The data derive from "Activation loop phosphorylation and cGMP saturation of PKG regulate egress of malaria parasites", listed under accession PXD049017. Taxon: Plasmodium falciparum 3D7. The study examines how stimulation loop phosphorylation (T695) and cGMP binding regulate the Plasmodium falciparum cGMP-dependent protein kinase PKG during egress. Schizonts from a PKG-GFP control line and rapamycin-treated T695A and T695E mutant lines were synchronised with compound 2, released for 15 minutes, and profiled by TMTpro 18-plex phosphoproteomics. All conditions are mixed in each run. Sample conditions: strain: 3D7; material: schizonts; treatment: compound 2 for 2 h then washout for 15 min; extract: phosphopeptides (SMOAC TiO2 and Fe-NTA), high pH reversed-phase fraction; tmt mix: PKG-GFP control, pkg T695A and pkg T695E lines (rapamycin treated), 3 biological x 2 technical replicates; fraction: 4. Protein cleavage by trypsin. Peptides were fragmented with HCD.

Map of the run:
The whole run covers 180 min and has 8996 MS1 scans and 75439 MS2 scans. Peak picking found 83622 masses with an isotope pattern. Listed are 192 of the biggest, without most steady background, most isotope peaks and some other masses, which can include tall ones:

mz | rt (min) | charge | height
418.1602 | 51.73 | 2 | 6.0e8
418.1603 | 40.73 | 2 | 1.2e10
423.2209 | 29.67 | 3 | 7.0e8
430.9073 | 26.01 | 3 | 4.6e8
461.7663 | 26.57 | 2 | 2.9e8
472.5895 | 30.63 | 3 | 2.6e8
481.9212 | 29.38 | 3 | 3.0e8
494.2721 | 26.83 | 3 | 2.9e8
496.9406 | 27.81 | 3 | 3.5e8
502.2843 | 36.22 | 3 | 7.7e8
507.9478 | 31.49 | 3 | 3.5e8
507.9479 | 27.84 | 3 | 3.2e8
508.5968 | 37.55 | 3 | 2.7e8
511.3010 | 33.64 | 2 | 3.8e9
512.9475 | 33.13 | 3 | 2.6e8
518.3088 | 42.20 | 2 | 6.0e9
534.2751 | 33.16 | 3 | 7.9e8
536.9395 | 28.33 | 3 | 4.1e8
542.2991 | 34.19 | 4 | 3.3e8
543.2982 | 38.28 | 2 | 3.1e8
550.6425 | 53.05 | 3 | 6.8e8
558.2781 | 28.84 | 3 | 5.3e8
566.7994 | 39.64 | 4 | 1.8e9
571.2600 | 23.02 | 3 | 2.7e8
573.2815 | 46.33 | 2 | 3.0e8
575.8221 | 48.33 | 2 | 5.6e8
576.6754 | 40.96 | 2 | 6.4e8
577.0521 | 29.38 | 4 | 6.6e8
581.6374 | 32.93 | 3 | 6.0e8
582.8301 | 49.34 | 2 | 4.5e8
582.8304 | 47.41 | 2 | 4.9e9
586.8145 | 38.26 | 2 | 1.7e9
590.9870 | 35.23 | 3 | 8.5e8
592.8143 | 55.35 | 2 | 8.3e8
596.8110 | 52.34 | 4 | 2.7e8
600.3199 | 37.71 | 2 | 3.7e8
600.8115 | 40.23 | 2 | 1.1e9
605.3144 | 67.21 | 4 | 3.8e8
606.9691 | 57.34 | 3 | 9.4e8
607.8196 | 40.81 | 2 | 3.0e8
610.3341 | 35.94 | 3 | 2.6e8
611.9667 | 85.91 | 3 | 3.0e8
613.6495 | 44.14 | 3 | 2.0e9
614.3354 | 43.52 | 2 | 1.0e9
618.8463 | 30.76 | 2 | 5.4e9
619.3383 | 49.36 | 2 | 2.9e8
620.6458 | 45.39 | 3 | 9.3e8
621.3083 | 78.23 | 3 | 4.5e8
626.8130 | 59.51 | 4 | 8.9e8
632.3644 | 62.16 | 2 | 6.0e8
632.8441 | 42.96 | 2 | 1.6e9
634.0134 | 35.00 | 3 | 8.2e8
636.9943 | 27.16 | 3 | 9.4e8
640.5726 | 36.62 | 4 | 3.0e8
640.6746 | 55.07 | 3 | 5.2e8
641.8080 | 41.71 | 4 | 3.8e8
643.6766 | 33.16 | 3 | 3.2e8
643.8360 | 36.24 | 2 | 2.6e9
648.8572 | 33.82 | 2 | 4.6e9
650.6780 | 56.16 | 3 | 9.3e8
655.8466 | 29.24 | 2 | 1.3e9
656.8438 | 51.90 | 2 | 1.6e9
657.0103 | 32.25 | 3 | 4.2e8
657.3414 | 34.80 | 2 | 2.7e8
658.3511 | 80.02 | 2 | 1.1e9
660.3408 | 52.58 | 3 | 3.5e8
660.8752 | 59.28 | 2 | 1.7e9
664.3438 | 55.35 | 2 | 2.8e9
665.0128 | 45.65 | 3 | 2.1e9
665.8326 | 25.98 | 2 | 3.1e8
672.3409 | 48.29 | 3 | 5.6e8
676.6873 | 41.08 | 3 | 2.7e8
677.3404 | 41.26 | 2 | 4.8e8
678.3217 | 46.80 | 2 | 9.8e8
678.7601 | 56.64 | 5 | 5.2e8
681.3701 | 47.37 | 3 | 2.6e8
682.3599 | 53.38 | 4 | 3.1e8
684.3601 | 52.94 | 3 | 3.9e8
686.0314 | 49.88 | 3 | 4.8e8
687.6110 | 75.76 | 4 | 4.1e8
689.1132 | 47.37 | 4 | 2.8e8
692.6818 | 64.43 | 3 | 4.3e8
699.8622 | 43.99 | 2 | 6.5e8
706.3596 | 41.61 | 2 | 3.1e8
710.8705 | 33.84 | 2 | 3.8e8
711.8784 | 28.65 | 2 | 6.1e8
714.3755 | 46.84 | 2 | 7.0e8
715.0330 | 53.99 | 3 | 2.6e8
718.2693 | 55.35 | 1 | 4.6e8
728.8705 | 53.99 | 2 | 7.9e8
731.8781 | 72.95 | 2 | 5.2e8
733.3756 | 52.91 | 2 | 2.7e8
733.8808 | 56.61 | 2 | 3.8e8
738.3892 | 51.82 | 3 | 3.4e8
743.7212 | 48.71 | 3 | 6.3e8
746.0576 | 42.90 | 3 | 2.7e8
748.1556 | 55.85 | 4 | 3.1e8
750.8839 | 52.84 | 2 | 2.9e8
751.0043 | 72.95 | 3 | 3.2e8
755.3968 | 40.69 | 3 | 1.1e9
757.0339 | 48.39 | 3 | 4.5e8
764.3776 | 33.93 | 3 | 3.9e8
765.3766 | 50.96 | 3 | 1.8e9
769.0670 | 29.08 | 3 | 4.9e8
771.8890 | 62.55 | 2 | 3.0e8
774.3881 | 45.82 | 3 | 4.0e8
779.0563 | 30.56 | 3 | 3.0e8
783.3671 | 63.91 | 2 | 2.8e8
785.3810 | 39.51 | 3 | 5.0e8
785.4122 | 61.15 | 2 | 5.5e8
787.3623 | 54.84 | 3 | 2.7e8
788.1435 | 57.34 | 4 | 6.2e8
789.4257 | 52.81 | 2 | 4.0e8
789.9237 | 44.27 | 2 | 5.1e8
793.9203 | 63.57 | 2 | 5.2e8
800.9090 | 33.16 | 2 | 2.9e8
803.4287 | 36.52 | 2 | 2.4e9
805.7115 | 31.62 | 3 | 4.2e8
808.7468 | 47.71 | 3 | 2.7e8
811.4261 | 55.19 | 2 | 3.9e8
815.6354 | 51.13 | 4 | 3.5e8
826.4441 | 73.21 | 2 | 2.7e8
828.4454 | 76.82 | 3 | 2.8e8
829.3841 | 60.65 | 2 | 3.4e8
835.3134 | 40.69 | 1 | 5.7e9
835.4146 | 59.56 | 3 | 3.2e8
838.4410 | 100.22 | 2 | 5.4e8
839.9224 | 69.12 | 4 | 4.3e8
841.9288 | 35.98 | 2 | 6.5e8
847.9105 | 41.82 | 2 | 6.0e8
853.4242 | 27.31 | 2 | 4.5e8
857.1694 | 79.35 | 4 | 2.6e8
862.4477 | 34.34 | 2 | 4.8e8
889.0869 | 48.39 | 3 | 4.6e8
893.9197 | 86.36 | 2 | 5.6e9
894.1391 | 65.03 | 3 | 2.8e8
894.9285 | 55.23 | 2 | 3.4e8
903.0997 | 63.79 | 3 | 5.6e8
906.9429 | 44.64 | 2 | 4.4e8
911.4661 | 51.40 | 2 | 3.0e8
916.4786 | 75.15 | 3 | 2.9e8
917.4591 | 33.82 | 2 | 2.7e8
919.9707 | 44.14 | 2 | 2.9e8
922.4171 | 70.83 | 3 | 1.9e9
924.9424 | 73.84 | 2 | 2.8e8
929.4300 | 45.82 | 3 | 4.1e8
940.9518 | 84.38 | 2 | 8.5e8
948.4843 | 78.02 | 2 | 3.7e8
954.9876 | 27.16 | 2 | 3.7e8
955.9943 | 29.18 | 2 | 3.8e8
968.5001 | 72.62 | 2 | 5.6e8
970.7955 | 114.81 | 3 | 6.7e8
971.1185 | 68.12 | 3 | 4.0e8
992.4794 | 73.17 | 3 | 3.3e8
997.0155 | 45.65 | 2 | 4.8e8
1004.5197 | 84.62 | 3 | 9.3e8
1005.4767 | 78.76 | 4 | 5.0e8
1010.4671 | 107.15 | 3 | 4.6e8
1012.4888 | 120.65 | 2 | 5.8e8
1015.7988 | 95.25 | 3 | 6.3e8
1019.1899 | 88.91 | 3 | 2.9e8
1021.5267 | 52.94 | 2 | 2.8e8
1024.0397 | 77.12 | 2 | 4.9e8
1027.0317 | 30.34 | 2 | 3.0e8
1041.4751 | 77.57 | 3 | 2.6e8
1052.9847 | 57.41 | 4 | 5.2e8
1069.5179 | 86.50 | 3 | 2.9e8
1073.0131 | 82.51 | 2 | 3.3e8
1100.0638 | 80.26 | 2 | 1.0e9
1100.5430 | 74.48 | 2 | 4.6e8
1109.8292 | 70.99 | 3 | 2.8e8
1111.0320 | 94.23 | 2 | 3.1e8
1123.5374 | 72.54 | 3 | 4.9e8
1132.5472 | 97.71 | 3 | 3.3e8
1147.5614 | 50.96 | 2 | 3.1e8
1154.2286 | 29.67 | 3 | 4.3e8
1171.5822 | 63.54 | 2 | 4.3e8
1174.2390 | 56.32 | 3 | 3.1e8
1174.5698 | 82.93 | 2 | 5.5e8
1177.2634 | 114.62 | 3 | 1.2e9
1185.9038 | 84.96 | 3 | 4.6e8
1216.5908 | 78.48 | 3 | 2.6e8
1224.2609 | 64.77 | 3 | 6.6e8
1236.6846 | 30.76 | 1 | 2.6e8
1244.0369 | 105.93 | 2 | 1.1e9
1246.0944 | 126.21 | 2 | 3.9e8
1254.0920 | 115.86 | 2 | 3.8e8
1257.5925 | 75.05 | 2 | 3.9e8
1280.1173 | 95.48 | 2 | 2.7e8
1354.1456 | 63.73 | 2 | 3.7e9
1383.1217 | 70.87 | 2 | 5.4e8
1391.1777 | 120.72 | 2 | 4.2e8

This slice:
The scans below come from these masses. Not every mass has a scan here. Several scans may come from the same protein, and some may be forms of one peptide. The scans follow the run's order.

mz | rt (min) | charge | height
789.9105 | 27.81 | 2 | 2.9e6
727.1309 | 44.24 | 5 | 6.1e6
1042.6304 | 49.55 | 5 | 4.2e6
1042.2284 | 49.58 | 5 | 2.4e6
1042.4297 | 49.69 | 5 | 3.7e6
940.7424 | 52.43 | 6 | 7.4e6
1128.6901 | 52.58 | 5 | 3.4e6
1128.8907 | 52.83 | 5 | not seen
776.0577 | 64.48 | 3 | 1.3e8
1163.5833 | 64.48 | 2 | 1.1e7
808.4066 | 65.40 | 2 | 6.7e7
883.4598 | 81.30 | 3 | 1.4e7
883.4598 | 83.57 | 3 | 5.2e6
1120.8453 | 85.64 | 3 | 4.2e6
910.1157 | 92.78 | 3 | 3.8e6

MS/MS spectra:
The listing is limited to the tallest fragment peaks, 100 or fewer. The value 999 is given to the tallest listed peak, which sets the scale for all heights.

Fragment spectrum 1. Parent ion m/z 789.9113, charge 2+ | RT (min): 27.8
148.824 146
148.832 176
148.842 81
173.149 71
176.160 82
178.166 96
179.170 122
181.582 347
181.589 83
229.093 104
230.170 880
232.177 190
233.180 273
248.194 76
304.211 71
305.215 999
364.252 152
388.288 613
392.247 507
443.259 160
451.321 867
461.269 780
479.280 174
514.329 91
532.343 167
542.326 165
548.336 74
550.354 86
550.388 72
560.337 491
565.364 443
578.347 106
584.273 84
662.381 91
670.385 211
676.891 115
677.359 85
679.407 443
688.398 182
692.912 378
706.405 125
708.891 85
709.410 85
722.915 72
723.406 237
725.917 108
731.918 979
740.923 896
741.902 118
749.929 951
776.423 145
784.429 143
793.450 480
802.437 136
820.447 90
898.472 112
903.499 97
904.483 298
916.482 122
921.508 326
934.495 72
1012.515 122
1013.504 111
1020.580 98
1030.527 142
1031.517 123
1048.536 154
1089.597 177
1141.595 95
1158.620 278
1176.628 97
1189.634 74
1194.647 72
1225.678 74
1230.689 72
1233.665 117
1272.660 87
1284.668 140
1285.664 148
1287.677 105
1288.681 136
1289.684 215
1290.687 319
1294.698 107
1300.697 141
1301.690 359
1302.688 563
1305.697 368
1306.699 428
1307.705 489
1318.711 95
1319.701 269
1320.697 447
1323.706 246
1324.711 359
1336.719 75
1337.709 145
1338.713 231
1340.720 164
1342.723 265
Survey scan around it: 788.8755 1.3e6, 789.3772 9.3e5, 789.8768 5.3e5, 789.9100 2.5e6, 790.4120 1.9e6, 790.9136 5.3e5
Possible identities:
* (tmtpro)-SS(ph)VQNNNK(tmtpro) (99%)
Protein: RAVE complex protein Rav1 C-terminal domain-containing protein (PF3D7_0804500, A0A143ZZV5)
What each peak is:
305.215 → tag ion
364.252 → a1
392.247 → b1
451.321 → y1
461.269 → b2-98
548.336 → y2-17
560.337 → b3-98
565.364 → y2
662.381 → y3-17
679.407 → y3
688.398 → b4-98
740.923 → precursor-98^2
776.423 → y4-17
793.450 → y4
802.437 → b5-98
904.483 → y5-17
916.482 → b6-98
921.508 → y5
1020.580 → y6
1030.527 → b7-98
1089.597 → y7-98

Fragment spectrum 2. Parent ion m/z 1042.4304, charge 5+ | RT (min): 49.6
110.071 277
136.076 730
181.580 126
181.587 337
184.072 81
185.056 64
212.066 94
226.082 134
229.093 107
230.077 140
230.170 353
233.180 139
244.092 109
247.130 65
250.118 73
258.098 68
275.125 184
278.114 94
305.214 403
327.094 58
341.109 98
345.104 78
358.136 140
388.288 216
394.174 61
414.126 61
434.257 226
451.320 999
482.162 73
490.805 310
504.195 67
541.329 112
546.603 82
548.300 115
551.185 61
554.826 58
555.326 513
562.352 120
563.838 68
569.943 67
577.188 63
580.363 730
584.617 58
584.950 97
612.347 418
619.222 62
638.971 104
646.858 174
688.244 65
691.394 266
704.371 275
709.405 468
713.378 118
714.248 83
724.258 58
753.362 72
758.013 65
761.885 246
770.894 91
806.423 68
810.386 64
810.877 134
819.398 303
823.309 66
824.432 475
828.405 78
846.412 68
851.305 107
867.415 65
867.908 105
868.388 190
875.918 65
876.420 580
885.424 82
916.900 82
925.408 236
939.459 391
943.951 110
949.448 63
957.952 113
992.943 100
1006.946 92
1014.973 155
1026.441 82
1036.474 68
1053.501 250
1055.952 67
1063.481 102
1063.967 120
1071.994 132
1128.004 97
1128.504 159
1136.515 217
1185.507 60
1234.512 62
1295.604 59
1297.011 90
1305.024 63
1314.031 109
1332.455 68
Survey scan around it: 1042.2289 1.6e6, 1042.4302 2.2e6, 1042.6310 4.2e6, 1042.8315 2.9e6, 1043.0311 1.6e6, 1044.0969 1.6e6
Possible identities:
* (tmtpro)-ENK(tmtpro)ENS(ph)DDDNYNNEIYS(ph)DNDHHHNDDNQNDDEEK(tmtpro) selected as M+1 (95%)
Protein: RAVE complex protein Rav1 C-terminal domain-containing protein (PF3D7_0804500, A0A143ZZV5)
What each peak is:
110.071 → immonium H
136.076 → immonium Y
226.082 → EN-18 internal
229.093 → NN internal
230.077 → DN internal
244.092 → EN internal
247.130 → HH-28 internal
250.118 → NY-28 internal
275.125 → HH internal
278.114 → NY internal
305.214 → tag ion
345.104 → DDN internal
358.136 → NNE internal
434.257 → b1
451.320 → y1
482.162 → DNDH internal
490.805 → b3^2
504.195 → NDHH internal
548.300 → b2
555.326 → b4^2
562.352 → y2-18
580.363 → y2
612.347 → b5^2
646.858 → b6-98^2
691.394 → y3-18
704.371 → b7-98^2
709.405 → y3
753.362 → b7^2
761.885 → b8-98^2
806.423 → y4-18
810.877 → b8^2
819.398 → b9-98^2
824.432 → y4
868.388 → b9^2
876.420 → b10-98^2
916.900 → b10-17^2
925.408 → b10^2
939.459 → y5
957.952 → b11-98^2
1006.946 → b11^2
1014.973 → b12-98^2
1036.474 → y6-17
1053.501 → y6
1063.967 → b12^2
1071.994 → b13-98^2
1136.515 → b14-98^2
1185.507 → b14^2
1295.604 → y8
1314.031 → y19-98^2

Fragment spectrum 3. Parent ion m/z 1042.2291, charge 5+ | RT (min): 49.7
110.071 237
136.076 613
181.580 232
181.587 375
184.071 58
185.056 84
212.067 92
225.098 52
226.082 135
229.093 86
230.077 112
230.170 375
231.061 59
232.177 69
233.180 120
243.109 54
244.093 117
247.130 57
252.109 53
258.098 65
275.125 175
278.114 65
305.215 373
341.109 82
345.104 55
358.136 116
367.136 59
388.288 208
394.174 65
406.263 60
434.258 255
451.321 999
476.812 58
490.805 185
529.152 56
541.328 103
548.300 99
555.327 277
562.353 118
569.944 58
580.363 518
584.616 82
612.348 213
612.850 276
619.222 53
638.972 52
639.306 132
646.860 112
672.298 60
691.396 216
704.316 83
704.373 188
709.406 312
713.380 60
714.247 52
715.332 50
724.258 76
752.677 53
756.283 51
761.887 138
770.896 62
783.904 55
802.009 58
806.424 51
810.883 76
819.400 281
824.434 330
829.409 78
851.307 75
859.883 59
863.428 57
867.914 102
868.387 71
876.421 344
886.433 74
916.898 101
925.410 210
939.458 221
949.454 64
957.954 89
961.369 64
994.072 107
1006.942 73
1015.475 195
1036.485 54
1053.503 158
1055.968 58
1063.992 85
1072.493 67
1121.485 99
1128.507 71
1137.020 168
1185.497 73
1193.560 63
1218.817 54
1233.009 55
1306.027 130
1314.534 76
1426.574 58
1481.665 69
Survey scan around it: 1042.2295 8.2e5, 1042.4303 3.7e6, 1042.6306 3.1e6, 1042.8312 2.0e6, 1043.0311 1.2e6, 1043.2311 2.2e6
Possible identities:
* (tmtpro)-ENK(tmtpro)ENS(ph)DDDNYNNEIYS(ph)DNDHHHNDDNQNDDEEK(tmtpro) (85%)
* (tmtpro)-ENK(tmtpro)ENS(ph)DDDNYNNEIY(ph)SDNDHHHNDDNQNDDEEK(tmtpro) (15%)
Protein: RAVE complex protein Rav1 C-terminal domain-containing protein (PF3D7_0804500, A0A143ZZV5)
What each peak is, taking the likeliest candidate:
110.071 → immonium H
136.076 → immonium Y
226.082 → EN-18 internal
229.093 → NN internal
230.077 → DN internal
231.061 → DD internal
243.109 → NQ internal
244.093 → EN internal
247.130 → HH-28 internal
252.109 → HN internal
275.125 → HH internal
278.114 → NY internal
305.215 → tag ion
345.104 → DDN internal
358.136 → NNE internal
367.136 → NDH internal
406.263 → a1
434.258 → b1
451.321 → y1
490.805 → b3^2
548.300 → b2
555.327 → b4^2
562.353 → y2-18
580.363 → y2
612.348 → b5^2
612.850 → b5^2+i
639.306 → y8-18^2
646.860 → b6-98^2
691.396 → y3-18
704.373 → b7-98^2
709.406 → y3
761.887 → b8-98^2
806.424 → y4-18
819.400 → b9-98^2
824.434 → y4
859.883 → b9-17^2
868.387 → b9^2
876.421 → b10-98^2
916.898 → b10-17^2
925.410 → b10^2
939.458 → y5
957.954 → b11-98^2
1006.942 → b11^2
1036.485 → y6-17
1053.503 → y6
1185.497 → b14^2

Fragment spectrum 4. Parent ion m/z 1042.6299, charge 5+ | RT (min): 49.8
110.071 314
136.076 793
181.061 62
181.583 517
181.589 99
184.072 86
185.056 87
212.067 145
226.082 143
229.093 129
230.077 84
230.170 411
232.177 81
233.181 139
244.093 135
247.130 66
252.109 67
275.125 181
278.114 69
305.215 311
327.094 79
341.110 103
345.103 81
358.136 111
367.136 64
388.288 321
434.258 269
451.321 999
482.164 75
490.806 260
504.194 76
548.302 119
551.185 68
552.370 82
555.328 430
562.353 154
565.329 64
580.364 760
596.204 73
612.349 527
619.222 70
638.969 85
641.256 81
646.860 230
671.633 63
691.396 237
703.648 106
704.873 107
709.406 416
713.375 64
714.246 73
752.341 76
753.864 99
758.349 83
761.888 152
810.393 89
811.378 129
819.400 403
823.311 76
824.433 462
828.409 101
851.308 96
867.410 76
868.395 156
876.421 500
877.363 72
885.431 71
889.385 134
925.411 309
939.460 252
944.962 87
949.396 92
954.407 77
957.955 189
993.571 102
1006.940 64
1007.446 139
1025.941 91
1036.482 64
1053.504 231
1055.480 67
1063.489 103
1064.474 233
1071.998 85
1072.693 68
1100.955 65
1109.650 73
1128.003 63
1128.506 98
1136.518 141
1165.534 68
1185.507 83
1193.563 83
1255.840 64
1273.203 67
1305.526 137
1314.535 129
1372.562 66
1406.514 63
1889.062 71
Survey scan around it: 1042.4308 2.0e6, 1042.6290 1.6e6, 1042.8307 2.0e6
Possible identities:
* (tmtpro)-ENK(tmtpro)ENS(ph)DDDNYNNEIYS(ph)DNDHHHNDDNQNDDEEK(tmtpro) selected as M+2 (90%)
* (tmtpro)-ENK(tmtpro)ENS(ph)DDDNYNNEIY(ph)SDNDHHHNDDNQNDDEEK(tmtpro) selected as M+2 (10%)
Protein: RAVE complex protein Rav1 C-terminal domain-containing protein (PF3D7_0804500, A0A143ZZV5)
What each peak is, taking the likeliest candidate:
110.071 → immonium H
136.076 → immonium Y
226.082 → EN-18 internal
229.093 → NN internal
230.077 → DN internal
244.093 → EN internal
247.130 → HH-28 internal
252.109 → HN internal
275.125 → HH internal
278.114 → NY internal
305.215 → tag ion
345.103 → DDN internal
358.136 → NNE internal
367.136 → NDH internal
434.258 → b1
451.321 → y1
482.164 → DNDH internal
490.806 → b3^2
504.194 → NDHH internal
548.302 → b2
555.328 → b4^2
562.353 → y2-18
580.364 → y2
612.349 → b5^2
646.860 → b6-98^2
691.396 → y3-18
709.406 → y3
761.888 → b8-98^2
819.400 → b9-98^2
824.433 → y4
868.395 → b9^2
876.421 → b10-98^2
925.411 → b10^2
939.460 → y5
957.955 → b11-98^2
1006.940 → b11^2
1007.446 → b11^2+i
1025.941 → y14^2
1036.482 → y6-17
1053.504 → y6
1071.998 → b13-98^2
1109.650 → b4
1136.518 → b14-98^2
1185.507 → b14^2

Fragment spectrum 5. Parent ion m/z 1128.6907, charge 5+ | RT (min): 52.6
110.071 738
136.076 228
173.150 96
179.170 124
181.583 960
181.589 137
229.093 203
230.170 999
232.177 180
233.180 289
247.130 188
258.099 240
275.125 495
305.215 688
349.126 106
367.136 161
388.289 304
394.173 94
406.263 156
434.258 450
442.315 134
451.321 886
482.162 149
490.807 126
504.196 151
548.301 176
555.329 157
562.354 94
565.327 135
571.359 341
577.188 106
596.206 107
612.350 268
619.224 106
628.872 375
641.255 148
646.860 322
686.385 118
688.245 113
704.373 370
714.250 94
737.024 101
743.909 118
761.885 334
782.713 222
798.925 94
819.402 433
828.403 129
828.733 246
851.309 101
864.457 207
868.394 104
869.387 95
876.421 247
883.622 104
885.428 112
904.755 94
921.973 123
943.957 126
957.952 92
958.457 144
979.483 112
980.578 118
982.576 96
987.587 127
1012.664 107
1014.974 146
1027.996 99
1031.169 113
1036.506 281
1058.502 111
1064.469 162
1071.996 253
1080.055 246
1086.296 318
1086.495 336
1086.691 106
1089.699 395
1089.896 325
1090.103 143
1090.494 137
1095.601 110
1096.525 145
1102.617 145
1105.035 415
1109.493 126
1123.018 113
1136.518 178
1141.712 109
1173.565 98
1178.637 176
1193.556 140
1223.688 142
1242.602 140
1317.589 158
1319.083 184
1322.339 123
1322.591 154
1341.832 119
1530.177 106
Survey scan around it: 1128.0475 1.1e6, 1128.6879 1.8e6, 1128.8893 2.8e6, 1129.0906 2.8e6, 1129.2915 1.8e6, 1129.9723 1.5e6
Compared with scan 3, the neutral mass is about 432.31 Da heavier. The peaks in common include scan 3's b1, b2, b3^2, b4^2, b5^2, b9^2 and y1. Shifted by that mass: scan 3's y2 to 1012.664 (y3 here), y3 to 1141.712 (y4 here).
Possible identities:
* (tmtpro)-ENK(tmtpro)ENS(ph)DDDNYNNEIYS(ph)DNDHHHNDDNQNDDEEK(tmtpro)K(tmtpro) (95%)
* (tmtpro)-ENK(tmtpro)ENS(ph)DDDNYNNEIY(ph)SDNDHHHNDDNQNDDEEK(tmtpro)K(tmtpro) (5%)
Protein: RAVE complex protein Rav1 C-terminal domain-containing protein (PF3D7_0804500, A0A143ZZV5)
What each peak is, taking the likeliest candidate:
110.071 → immonium H
136.076 → immonium Y
229.093 → NN internal
247.130 → HH-28 internal
275.125 → HH internal
305.215 → tag ion
367.136 → NDH internal
406.263 → a1
434.258 → b1
442.315 → y2^2
451.321 → y1
482.162 → DNDH internal
490.807 → b3^2
504.196 → NDHH internal
548.301 → b2
555.329 → b4^2
562.354 → y4-18^2
571.359 → y4^2
612.350 → b5^2
628.872 → y5^2
646.860 → b6-98^2
686.385 → y6^2
704.373 → b7-98^2
737.024 → y13^3
761.885 → b8-98^2
782.713 → y14^3
798.925 → y8-17^2
819.402 → b9-98^2
828.403 → y15^3
828.733 → y15^3+i
864.457 → y9^2
868.394 → b9^2
876.421 → b10-98^2
883.622 → y2
904.755 → y17^3
921.973 → y10^2
957.952 → b11-98^2
958.457 → b11-98^2+i
979.483 → y11^2
1012.664 → y3
1014.974 → b12-98^2
1027.996 → y12-17^2
1036.506 → y12^2
1071.996 → b13-98^2
1096.525 → y13-17^2
1105.035 → y13^2
1136.518 → b14-98^2
1141.712 → y4
1173.565 → y14^2
1223.688 → b5
1530.177 → y20-98^2

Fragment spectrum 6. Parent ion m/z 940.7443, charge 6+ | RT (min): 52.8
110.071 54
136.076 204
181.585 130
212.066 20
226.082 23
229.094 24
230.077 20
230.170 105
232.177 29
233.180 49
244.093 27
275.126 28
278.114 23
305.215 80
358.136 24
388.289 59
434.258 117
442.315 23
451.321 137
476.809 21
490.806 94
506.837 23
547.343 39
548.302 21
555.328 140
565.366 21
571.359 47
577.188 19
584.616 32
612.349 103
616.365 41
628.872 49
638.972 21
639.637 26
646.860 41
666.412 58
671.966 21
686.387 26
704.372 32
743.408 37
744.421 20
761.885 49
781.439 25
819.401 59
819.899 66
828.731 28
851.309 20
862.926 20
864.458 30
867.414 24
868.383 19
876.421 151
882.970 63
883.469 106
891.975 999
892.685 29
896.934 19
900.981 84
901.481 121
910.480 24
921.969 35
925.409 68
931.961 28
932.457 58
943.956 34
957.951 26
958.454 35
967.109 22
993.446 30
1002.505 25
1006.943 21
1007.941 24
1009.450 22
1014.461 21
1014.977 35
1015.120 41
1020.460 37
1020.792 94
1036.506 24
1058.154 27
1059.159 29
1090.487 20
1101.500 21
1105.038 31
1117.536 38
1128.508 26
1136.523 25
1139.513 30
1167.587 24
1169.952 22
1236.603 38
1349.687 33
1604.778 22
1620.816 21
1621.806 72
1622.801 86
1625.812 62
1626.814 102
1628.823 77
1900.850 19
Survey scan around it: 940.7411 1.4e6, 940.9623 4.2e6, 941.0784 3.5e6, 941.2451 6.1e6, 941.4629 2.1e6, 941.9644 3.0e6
Same neutral mass as scan 5, at another charge and at about the same time. Recurring here: scan 5's y2^2, y4^2, y5^2, y6^2, y9^2, y10^2, y12^2 and y13^2.
Possible identities:
* (tmtpro)-ENK(tmtpro)ENS(ph)DDDNYNNEIYS(ph)DNDHHHNDDNQNDDEEK(tmtpro)K(tmtpro) (65%)
* (tmtpro)-ENK(tmtpro)ENS(ph)DDDNYNNEIY(ph)SDNDHHHNDDNQNDDEEK(tmtpro)K(tmtpro) (35%)
Protein: RAVE complex protein Rav1 C-terminal domain-containing protein (PF3D7_0804500, A0A143ZZV5)
What each peak is, taking the likeliest candidate:
110.071 → immonium H
136.076 → immonium Y
305.215 → tag ion
358.136 → NNE internal
434.258 → b1
442.315 → y2^2
451.321 → y1
490.806 → b3^2
506.837 → y3^2
548.302 → b2
555.328 → b4^2
571.359 → y4^2
612.349 → b5^2
628.872 → y5^2
646.860 → b6-98^2
686.387 → y6^2
704.372 → b7-98^2
743.408 → y7^2
761.885 → b8-98^2
819.401 → b9-98^2
819.899 → b9-98^2+i
864.458 → y9^2
868.383 → b9^2
876.421 → b10-98^2
921.969 → y10^2
925.409 → b10^2
957.951 → b11-98^2
958.454 → b11-98^2+i
1006.943 → b11^2
1014.977 → b12-98^2
1036.506 → y12^2
1105.038 → y13^2
1136.523 → b14-98^2

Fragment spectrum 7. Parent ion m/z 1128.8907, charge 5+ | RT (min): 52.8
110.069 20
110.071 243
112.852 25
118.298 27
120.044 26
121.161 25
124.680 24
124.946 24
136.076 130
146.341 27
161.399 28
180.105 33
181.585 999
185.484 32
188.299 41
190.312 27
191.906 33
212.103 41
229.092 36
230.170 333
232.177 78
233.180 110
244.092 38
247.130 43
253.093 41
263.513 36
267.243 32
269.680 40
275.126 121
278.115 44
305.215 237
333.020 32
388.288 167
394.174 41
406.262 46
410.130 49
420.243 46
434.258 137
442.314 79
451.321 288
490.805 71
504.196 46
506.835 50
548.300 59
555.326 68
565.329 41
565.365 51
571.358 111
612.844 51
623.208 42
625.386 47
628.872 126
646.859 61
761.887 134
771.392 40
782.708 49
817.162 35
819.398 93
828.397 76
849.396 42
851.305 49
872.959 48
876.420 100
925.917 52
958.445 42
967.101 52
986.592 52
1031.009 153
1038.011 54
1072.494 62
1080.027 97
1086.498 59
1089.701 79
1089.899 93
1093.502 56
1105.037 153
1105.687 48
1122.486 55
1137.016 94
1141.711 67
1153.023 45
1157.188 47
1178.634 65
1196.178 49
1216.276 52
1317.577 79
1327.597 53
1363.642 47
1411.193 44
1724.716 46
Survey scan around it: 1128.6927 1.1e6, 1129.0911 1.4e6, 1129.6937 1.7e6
Possible identities:
* (tmtpro)-ENK(tmtpro)ENS(ph)DDDNYNNEIYS(ph)DNDHHHNDDNQNDDEEK(tmtpro)K(tmtpro) selected as M+1 (50%)
* (tmtpro)-ENK(tmtpro)ENS(ph)DDDNYNNEIY(ph)SDNDHHHNDDNQNDDEEK(tmtpro)K(tmtpro) selected as M+1 (25%)
* (tmtpro)-ENK(tmtpro)ENS(ph)DDDNY(ph)NNEIYSDNDHHHNDDNQNDDEEK(tmtpro)K(tmtpro) selected as M+1 (10%)
Protein: RAVE complex protein Rav1 C-terminal domain-containing protein (PF3D7_0804500, A0A143ZZV5)
What each peak is, taking the likeliest candidate:
110.071 → immonium H
136.076 → immonium Y
305.215 → tag ion
406.262 → a1
434.258 → b1
442.314 → y2^2
451.321 → y1
490.805 → b3^2
504.196 → NDHH internal
506.835 → y3^2
548.300 → b2
555.326 → b4^2
571.358 → y4^2
628.872 → y5^2
646.859 → b6-98^2
761.887 → b8-98^2
782.708 → y14^3
819.398 → b9-98^2
828.397 → y15^3
876.420 → b10-98^2
1105.037 → y13^2
1141.711 → y4

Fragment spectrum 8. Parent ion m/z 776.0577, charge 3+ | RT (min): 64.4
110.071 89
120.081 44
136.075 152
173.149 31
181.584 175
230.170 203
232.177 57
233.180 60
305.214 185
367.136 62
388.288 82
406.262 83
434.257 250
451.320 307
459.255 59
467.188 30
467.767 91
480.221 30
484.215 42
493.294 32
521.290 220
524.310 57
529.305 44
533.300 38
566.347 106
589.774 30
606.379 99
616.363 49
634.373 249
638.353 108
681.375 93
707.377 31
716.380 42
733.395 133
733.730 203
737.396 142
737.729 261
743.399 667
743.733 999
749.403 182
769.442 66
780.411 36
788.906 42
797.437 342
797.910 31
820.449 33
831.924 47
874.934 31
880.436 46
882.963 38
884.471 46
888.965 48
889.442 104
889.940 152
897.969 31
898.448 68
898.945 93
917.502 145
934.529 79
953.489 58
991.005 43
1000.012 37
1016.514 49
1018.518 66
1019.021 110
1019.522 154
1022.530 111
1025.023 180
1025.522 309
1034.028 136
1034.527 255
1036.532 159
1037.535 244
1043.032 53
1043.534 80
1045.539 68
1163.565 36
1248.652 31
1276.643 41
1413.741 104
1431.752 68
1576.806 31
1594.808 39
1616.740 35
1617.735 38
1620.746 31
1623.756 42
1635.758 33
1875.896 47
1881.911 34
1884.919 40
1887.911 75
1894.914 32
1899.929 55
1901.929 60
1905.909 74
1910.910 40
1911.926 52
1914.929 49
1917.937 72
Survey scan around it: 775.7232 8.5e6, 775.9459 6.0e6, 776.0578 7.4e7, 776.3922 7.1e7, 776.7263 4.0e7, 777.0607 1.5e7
Possible identities:
* (tmtpro)-ESLYSS(ph)NNLPRDDK(tmtpro) (95%)
Protein: RAVE complex protein Rav1 C-terminal domain-containing protein (PF3D7_0804500, A0A143ZZV5)
What each peak is:
136.075 → immonium Y
305.214 → tag ion
406.262 → a1
434.257 → b1
451.320 → y1
459.255 → y5-17^2
467.767 → y5^2
484.215 → PRDD internal
493.294 → a2
521.290 → b2
524.310 → y6^2
566.347 → y2
606.379 → a3
616.363 → b3-18
634.373 → b3
638.353 → y8^2
681.375 → y3
716.380 → y10-98^2
743.399 → precursor-98^3
743.733 → precursor-98^3+i
769.442 → a4
797.437 → b4
797.910 → y11-98^2
820.449 → y4-17
831.924 → b12-98^2
884.471 → b5
889.442 → b13-98^2
889.940 → b13-98^2+i
897.969 → y13-98^2
917.502 → y5-17
934.529 → y5
953.489 → b6-98
1431.752 → y10-98
1594.808 → y11-98
1875.896 → y13-17

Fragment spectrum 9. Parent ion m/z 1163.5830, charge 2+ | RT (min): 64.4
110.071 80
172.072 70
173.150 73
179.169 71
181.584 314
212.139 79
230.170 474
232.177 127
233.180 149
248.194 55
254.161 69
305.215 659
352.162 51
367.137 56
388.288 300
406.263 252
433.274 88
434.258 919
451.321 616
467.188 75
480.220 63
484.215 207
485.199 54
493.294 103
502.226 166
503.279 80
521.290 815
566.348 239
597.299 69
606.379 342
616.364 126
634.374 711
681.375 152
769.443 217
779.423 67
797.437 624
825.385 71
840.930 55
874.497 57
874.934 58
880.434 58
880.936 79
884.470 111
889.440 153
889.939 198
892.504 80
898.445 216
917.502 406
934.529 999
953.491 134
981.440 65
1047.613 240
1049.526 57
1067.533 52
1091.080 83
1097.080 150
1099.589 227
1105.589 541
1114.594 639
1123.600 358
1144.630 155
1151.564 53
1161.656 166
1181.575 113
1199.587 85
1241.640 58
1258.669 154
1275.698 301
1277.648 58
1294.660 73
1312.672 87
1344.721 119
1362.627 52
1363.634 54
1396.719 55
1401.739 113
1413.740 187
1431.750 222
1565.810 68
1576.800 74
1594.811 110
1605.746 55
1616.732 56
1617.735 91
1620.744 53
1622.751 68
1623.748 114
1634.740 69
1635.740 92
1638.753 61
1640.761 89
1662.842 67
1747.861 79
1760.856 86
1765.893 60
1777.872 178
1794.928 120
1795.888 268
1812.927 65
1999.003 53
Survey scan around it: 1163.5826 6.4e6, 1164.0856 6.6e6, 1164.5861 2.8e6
The same neutral mass as scan 8, at another charge and at about the same time. Recurring here: scan 8's b2, b3, b4, b5, y1, y2, y3 and y5.
Possible identities:
* (tmtpro)-ESLYSS(ph)NNLPRDDK(tmtpro) (99%)
Protein: RAVE complex protein Rav1 C-terminal domain-containing protein (PF3D7_0804500, A0A143ZZV5)
What each peak is:
254.161 → PR internal
305.215 → tag ion
406.263 → a1
434.258 → b1
451.321 → y1
484.215 → PRDD internal
493.294 → a2
503.279 → b2-18
521.290 → b2
566.348 → y2
606.379 → a3
616.364 → b3-18
634.374 → b3
681.375 → y3
769.443 → a4
779.423 → b4-18
797.437 → b4
884.470 → b5
889.440 → b13-98^2
889.939 → b13-98^2+i
917.502 → y5-17
934.529 → y5
953.491 → b6-98
1047.613 → y6
1067.533 → b7-98
1114.594 → precursor-98^2
1144.630 → y7-17
1161.656 → y7
1181.575 → b8-98
1258.669 → y8-17
1275.698 → y8
1294.660 → b9-98
1344.721 → y9-98
1431.750 → y10-98
1594.811 → y11-98
1662.842 → b12-98
1777.872 → b13-98
1794.928 → y13-98

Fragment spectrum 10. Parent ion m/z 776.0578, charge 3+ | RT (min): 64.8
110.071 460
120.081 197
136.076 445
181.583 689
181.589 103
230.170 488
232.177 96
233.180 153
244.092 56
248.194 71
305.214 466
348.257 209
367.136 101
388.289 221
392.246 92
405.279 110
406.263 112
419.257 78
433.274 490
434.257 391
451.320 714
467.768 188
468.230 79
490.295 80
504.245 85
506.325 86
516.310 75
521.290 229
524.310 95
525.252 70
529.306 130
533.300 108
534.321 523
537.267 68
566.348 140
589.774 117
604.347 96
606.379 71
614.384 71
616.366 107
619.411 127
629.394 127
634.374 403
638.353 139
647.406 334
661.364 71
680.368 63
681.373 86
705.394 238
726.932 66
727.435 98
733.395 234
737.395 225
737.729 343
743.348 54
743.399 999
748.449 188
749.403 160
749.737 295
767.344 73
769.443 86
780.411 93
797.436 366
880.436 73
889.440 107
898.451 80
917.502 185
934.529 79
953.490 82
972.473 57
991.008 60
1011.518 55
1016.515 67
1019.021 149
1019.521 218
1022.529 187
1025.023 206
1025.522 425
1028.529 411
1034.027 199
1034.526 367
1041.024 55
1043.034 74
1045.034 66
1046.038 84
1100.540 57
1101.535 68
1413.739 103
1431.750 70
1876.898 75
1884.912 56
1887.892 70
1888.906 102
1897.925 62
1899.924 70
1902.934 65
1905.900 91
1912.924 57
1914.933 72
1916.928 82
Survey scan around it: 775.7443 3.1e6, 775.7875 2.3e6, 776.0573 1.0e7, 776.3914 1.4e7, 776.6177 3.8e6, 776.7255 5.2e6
Same neutral mass as scan 9, at another charge and at about the same time. Shared peaks include scan 9's b1, b2, b3, b4, y1, y2, y3 and y5.
Possible identities:
* (tmtpro)-ESLYSS(ph)NNLPRDDK(tmtpro) (70%)
* (tmtpro)-ESLYS(ph)SNNLPRDDK(tmtpro) (30%)
Protein: RAVE complex protein Rav1 C-terminal domain-containing protein (PF3D7_0804500, A0A143ZZV5)
What each peak is, taking the likeliest candidate:
136.076 → immonium Y
305.214 → tag ion
406.263 → a1
434.257 → b1
451.320 → y1
467.768 → y5^2
521.290 → b2
524.310 → y6^2
566.348 → y2
606.379 → a3
616.366 → b3-18
634.374 → b3
638.353 → y8^2
681.373 → y3
743.399 → precursor-98^3
769.443 → a4
797.436 → b4
889.440 → b13-98^2
917.502 → y5-17
934.529 → y5
953.490 → b6-98
1431.750 → y10-98

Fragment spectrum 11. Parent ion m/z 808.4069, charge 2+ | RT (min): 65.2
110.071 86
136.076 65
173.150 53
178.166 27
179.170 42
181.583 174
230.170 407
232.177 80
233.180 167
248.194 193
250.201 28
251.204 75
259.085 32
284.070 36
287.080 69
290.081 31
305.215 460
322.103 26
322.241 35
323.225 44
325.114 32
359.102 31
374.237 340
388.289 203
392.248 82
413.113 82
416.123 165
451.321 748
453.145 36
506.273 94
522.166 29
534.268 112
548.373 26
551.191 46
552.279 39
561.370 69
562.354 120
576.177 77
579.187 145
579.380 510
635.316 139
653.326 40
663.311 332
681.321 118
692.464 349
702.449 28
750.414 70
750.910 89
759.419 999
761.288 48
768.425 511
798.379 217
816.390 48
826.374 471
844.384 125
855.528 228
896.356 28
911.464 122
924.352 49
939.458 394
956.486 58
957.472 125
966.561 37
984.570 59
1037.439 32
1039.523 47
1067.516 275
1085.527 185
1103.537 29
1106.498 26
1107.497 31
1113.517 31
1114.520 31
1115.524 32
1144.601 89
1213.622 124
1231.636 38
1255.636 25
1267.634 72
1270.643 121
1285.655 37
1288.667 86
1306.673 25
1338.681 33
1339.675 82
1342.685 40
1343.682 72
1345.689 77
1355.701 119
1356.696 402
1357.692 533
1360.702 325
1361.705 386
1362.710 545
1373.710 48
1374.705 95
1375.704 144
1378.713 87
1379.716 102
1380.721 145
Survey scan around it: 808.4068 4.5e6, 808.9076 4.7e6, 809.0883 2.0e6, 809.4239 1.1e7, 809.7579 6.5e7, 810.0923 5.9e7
Possible identities:
* (tmtpro)-S(ph)C(cam)EYLQK(tmtpro) (99%)
Protein: RAVE complex protein Rav1 C-terminal domain-containing protein (PF3D7_0804500, A0A143ZZV5)
What each peak is:
136.076 → immonium Y
305.215 → tag ion
451.321 → y1
453.145 → C(cam)EY internal
534.268 → b2-98
561.370 → y2-18
562.354 → y2-17
579.380 → y2
663.311 → b3-98
692.464 → y3
759.419 → precursor-98^2
761.288 → b3
826.374 → b4-98
855.528 → y4
896.356 → a4
924.352 → b4
939.458 → b5-98
966.561 → y5-18
984.570 → y5
1037.439 → b5
1067.516 → b6-98
1144.601 → y6

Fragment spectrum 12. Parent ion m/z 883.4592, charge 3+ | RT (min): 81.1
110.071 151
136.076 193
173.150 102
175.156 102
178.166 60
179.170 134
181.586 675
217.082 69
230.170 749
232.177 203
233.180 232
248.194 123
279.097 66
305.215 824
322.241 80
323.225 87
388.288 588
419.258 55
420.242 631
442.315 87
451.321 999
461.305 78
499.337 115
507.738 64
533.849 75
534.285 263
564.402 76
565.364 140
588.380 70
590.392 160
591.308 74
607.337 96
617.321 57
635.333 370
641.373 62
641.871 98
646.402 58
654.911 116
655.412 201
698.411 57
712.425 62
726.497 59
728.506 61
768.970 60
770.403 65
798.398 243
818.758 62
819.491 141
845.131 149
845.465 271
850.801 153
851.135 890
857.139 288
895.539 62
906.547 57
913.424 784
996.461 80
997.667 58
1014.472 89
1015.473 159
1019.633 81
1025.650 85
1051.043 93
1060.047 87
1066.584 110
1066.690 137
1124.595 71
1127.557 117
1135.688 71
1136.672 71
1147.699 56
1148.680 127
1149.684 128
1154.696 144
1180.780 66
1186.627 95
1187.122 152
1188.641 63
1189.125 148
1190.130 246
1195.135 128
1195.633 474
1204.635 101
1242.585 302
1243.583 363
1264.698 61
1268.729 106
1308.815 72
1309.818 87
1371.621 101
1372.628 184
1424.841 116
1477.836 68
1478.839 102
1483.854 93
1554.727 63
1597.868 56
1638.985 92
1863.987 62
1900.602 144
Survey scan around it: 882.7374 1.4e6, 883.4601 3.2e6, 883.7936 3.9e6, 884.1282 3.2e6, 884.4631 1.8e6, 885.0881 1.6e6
Possible identities:
* (tmtpro)-DNTYDTLDELS(ph)NK(tmtpro)K(tmtpro) (99%)
Protein: RAVE complex protein Rav1 C-terminal domain-containing protein (PF3D7_0804500, A0A143ZZV5)
What each peak is:
136.076 → immonium Y
305.215 → tag ion
420.242 → b1
442.315 → y2^2
451.321 → y1
499.337 → y3^2
533.849 → y4-98^2
534.285 → b2
590.392 → y5-98^2
607.337 → a3
617.321 → b3-18
635.333 → b3
654.911 → y6-98^2
712.425 → y7-98^2
768.970 → y8-98^2
770.403 → a4
798.398 → b4
819.491 → y9-98^2
850.801 → precursor-98^3
913.424 → b5
996.461 → b6-18
997.667 → y3
1014.472 → b6
1066.690 → y4-98
1127.557 → b7
1242.585 → b8
1243.583 → b8+i
1308.815 → y6-98
1309.818 → y6-98+i
1371.621 → b9

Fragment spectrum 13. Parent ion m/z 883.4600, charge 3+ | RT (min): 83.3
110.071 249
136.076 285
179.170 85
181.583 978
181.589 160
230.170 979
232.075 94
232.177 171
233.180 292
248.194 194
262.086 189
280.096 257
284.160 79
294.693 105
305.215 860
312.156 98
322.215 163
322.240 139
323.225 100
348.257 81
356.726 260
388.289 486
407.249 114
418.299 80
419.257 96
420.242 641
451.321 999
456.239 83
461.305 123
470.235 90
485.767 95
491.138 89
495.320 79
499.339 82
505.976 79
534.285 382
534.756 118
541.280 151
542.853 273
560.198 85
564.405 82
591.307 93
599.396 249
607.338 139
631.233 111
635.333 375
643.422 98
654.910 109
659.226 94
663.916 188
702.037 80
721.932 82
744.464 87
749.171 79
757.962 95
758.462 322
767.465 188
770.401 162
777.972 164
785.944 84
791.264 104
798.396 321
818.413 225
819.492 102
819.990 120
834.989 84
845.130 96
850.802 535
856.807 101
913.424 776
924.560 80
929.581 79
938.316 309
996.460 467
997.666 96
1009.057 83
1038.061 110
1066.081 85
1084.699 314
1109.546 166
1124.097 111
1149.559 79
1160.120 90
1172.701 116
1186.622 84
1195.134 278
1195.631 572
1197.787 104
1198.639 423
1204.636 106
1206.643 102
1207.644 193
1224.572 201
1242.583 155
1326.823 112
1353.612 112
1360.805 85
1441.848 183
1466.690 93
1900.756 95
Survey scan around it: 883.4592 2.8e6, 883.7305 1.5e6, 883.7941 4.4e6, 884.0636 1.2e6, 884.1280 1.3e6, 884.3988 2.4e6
The same precursor as scan 12, but 2 min later. A modification may sit on another residue here, which would move the fragments between the two sites. The peaks in common include scan 12's b1, b2, b3, b4, b5, y1, y3 and y3^2.
Possible identities:
* (tmtpro)-DNTYDT(ph)LDELSNK(tmtpro)K(tmtpro) (99%)
Protein: RAVE complex protein Rav1 C-terminal domain-containing protein (PF3D7_0804500, A0A143ZZV5)
What each peak is:
136.076 → immonium Y
305.215 → tag ion
420.242 → b1
451.321 → y1
499.339 → y3^2
534.285 → b2
542.853 → y4^2
599.396 → y5^2
607.338 → a3
635.333 → b3
654.910 → y6-18^2
663.916 → y6^2
770.401 → a4
777.972 → y8^2
798.396 → b4
819.492 → y9-98^2
819.990 → y9-98^2+i
850.802 → precursor-98^3
913.424 → b5
996.460 → b6-98
997.666 → y3
1009.057 → y12-98^2
1066.081 → y13-98^2
1084.699 → y4
1109.546 → b7-98
1197.787 → y5
1224.572 → b8-98
1326.823 → y6
1353.612 → b9-98
1441.848 → y7
1466.690 → b10-98

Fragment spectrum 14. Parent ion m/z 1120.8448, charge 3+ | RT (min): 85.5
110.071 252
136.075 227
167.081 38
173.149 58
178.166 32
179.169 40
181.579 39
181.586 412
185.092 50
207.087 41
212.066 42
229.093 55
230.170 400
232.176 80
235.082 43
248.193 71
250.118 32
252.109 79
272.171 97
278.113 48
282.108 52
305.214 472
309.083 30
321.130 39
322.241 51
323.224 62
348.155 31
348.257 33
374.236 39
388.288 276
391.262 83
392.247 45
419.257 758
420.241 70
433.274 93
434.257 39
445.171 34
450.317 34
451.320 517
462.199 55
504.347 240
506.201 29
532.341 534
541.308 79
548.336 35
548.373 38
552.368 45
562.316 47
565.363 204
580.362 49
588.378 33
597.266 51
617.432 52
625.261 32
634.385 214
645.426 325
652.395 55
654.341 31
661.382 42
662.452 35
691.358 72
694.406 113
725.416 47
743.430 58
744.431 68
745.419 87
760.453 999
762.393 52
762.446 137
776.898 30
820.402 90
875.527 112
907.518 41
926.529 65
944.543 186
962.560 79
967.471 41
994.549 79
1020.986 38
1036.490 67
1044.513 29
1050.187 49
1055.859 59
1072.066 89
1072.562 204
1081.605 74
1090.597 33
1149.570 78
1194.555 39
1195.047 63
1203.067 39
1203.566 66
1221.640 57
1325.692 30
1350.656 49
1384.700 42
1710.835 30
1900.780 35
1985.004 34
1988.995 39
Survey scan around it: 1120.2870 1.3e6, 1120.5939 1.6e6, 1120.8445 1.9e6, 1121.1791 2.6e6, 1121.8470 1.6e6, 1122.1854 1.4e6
Possible identities:
* (tmtpro)-NIIDPSYNY(ph)NNNNENHSLQS(ph)NK(tmtpro) (50%)
* (tmtpro)-NIIDPSYNYNNNNENHS(ph)LQS(ph)NK(tmtpro) (45%)
Protein: RAVE complex protein Rav1 C-terminal domain-containing protein (PF3D7_0804500, A0A143ZZV5)
What each peak is, taking the likeliest candidate:
110.071 → immonium H
136.075 → immonium Y
167.081 → PS-18 internal
185.092 → PS internal
229.093 → NN internal
250.118 → YN-28 internal
252.109 → NH internal
278.113 → YN internal
305.214 → tag ion
348.155 → PSY internal
391.262 → a1
419.257 → b1
451.320 → y1
462.199 → PSYN internal
504.347 → a2
532.341 → b2
548.336 → y2-17
565.363 → y2
617.432 → a3
634.385 → y3-98
645.426 → b3
743.430 → b4-17
760.453 → b4
762.446 → y4-98
875.527 → y5-98
926.529 → b6-18
944.543 → b6
962.560 → y6-98
1221.640 → b8

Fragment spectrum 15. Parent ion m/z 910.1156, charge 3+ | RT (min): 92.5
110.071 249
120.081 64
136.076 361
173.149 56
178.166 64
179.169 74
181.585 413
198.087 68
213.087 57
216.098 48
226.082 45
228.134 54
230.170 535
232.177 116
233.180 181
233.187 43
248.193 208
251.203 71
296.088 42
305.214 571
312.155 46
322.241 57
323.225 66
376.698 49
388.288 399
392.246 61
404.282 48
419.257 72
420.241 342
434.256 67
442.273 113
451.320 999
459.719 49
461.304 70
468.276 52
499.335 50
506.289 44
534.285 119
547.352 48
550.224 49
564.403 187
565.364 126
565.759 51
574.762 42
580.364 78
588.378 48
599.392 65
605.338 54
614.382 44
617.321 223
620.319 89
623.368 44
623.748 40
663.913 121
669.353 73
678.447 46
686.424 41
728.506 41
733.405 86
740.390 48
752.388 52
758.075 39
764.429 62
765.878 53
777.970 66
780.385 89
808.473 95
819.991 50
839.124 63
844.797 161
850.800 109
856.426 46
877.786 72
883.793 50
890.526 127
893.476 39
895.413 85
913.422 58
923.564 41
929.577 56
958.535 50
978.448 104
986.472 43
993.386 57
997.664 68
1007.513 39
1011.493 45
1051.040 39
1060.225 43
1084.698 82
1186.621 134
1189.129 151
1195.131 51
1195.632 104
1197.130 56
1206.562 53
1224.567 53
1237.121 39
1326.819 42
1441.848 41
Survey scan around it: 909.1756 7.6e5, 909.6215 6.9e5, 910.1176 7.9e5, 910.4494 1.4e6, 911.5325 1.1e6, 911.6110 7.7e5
Relative to scan 13, the neutral mass is about 79.97 Da heavier. Shared peaks include scan 13's y3, y3^2, y4, y5^2, y6, y6^2, y7 and y8^2. Shifted by that mass: that scan's b5 to 993.386.
Possible identities:
* (tmtpro)-DNT(ph)YDT(ph)LDELSNK(tmtpro)K(tmtpro) (95%)
Protein: RAVE complex protein Rav1 C-terminal domain-containing protein (PF3D7_0804500, A0A143ZZV5)
What each peak is:
136.076 → immonium Y
305.214 → tag ion
392.246 → a1
420.241 → b1
451.320 → y1
499.335 → y3^2
506.289 → a2
534.285 → b2
599.392 → y5^2
617.321 → b3-98
663.913 → y6^2
777.970 → y8^2
780.385 → b4-98
895.413 → b5-98
958.535 → y11-98^2
993.386 → b5
997.664 → y3
1007.513 → y11^2
1084.698 → y4
1326.819 → y6
1441.848 → y7

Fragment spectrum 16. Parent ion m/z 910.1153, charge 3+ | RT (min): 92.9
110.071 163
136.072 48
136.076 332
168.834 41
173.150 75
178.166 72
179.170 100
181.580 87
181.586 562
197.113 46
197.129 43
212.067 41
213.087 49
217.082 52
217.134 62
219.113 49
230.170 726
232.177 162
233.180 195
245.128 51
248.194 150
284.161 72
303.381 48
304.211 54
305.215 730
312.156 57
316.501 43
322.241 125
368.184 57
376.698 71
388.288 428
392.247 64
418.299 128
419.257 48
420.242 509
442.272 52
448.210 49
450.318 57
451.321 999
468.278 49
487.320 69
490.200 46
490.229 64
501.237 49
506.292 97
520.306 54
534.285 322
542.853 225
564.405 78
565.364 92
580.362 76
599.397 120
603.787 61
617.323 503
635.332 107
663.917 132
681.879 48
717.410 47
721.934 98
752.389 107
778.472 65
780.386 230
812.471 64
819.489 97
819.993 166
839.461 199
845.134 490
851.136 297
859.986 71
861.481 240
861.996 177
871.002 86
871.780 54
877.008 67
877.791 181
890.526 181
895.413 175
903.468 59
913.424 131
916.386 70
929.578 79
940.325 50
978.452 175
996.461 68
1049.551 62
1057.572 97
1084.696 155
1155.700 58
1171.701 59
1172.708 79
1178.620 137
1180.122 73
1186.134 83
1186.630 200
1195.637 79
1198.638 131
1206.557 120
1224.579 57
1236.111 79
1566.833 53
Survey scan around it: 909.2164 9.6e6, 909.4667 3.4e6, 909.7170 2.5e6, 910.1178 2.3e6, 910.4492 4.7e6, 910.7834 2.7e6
The same precursor as scan 15 and at about the same time. Shared peaks include that scan's b1, b2, y1, y4, y5^2 and y6^2.
Possible identities:
* (tmtpro)-DNT(ph)YDT(ph)LDELSNK(tmtpro)K(tmtpro) (99%)
Protein: RAVE complex protein Rav1 C-terminal domain-containing protein (PF3D7_0804500, A0A143ZZV5)
What each peak is:
136.076 → immonium Y
305.215 → tag ion
392.247 → a1
420.242 → b1
451.321 → y1
506.292 → a2
534.285 → b2
542.853 → y4^2
599.397 → y5^2
617.323 → b3-98
663.917 → y6^2
780.386 → b4-98
819.489 → y9-98^2
819.993 → y9-98^2+i
877.008 → y10-98^2
895.413 → b5-98
1084.696 → y4

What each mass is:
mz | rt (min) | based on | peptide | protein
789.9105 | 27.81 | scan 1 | (tmtpro)-SS(ph)VQNNNK(tmtpro) | RAVE complex protein Rav1 C-terminal domain-containing protein (A0A143ZZV5)
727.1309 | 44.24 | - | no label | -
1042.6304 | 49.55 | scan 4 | (tmtpro)-ENK(tmtpro)ENS(ph)DDDNYNNEIYS(ph)DNDHHHNDDNQNDDEEK(tmtpro) selected as M+2 (site uncertain) | RAVE complex protein Rav1 C-terminal domain-containing protein (A0A143ZZV5)
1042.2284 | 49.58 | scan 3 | (tmtpro)-ENK(tmtpro)ENS(ph)DDDNYNNEIYS(ph)DNDHHHNDDNQNDDEEK(tmtpro) (site uncertain) | RAVE complex protein Rav1 C-terminal domain-containing protein (A0A143ZZV5)
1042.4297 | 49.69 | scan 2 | (tmtpro)-ENK(tmtpro)ENS(ph)DDDNYNNEIYS(ph)DNDHHHNDDNQNDDEEK(tmtpro) selected as M+1 | RAVE complex protein Rav1 C-terminal domain-containing protein (A0A143ZZV5)
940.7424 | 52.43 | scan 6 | (tmtpro)-ENK(tmtpro)ENS(ph)DDDNYNNEIYS(ph)DNDHHHNDDNQNDDEEK(tmtpro)K(tmtpro) (site uncertain) | RAVE complex protein Rav1 C-terminal domain-containing protein (A0A143ZZV5)
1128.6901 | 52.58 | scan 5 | (tmtpro)-ENK(tmtpro)ENS(ph)DDDNYNNEIYS(ph)DNDHHHNDDNQNDDEEK(tmtpro)K(tmtpro) (site uncertain) | RAVE complex protein Rav1 C-terminal domain-containing protein (A0A143ZZV5)
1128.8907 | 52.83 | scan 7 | (tmtpro)-ENK(tmtpro)ENS(ph)DDDNYNNEIYS(ph)DNDHHHNDDNQNDDEEK(tmtpro)K(tmtpro) selected as M+1 (site uncertain) | RAVE complex protein Rav1 C-terminal domain-containing protein (A0A143ZZV5)
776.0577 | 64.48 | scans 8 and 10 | (tmtpro)-ESLYSS(ph)NNLPRDDK(tmtpro) | RAVE complex protein Rav1 C-terminal domain-containing protein (A0A143ZZV5)
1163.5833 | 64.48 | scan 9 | (tmtpro)-ESLYSS(ph)NNLPRDDK(tmtpro) | RAVE complex protein Rav1 C-terminal domain-containing protein (A0A143ZZV5)
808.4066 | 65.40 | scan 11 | (tmtpro)-S(ph)C(cam)EYLQK(tmtpro) | RAVE complex protein Rav1 C-terminal domain-containing protein (A0A143ZZV5)
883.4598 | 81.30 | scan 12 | (tmtpro)-DNTYDTLDELS(ph)NK(tmtpro)K(tmtpro) | RAVE complex protein Rav1 C-terminal domain-containing protein (A0A143ZZV5)
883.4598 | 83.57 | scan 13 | (tmtpro)-DNTYDT(ph)LDELSNK(tmtpro)K(tmtpro) | RAVE complex protein Rav1 C-terminal domain-containing protein (A0A143ZZV5)
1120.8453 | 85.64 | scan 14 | (tmtpro)-NIIDPSYNY(ph)NNNNENHSLQS(ph)NK(tmtpro) (site uncertain) | RAVE complex protein Rav1 C-terminal domain-containing protein (A0A143ZZV5)
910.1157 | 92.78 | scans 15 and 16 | (tmtpro)-DNT(ph)YDT(ph)LDELSNK(tmtpro)K(tmtpro) | RAVE complex protein Rav1 C-terminal domain-containing protein (A0A143ZZV5)

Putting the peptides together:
- Scans 1, 2, 3, 4, 5, 6, 7, 8, 9, 10, 11, 12, 13, 14, 15 and 16: 7 peptides of RAVE complex protein Rav1 C-terminal domain-containing protein (PF3D7_0804500, A0A143ZZV5). These scans cover residues 2061-2074, 2252-2286, 2486-2499, 3856-3862, 3922-3929 and 4150-4171 of its 6034 residues.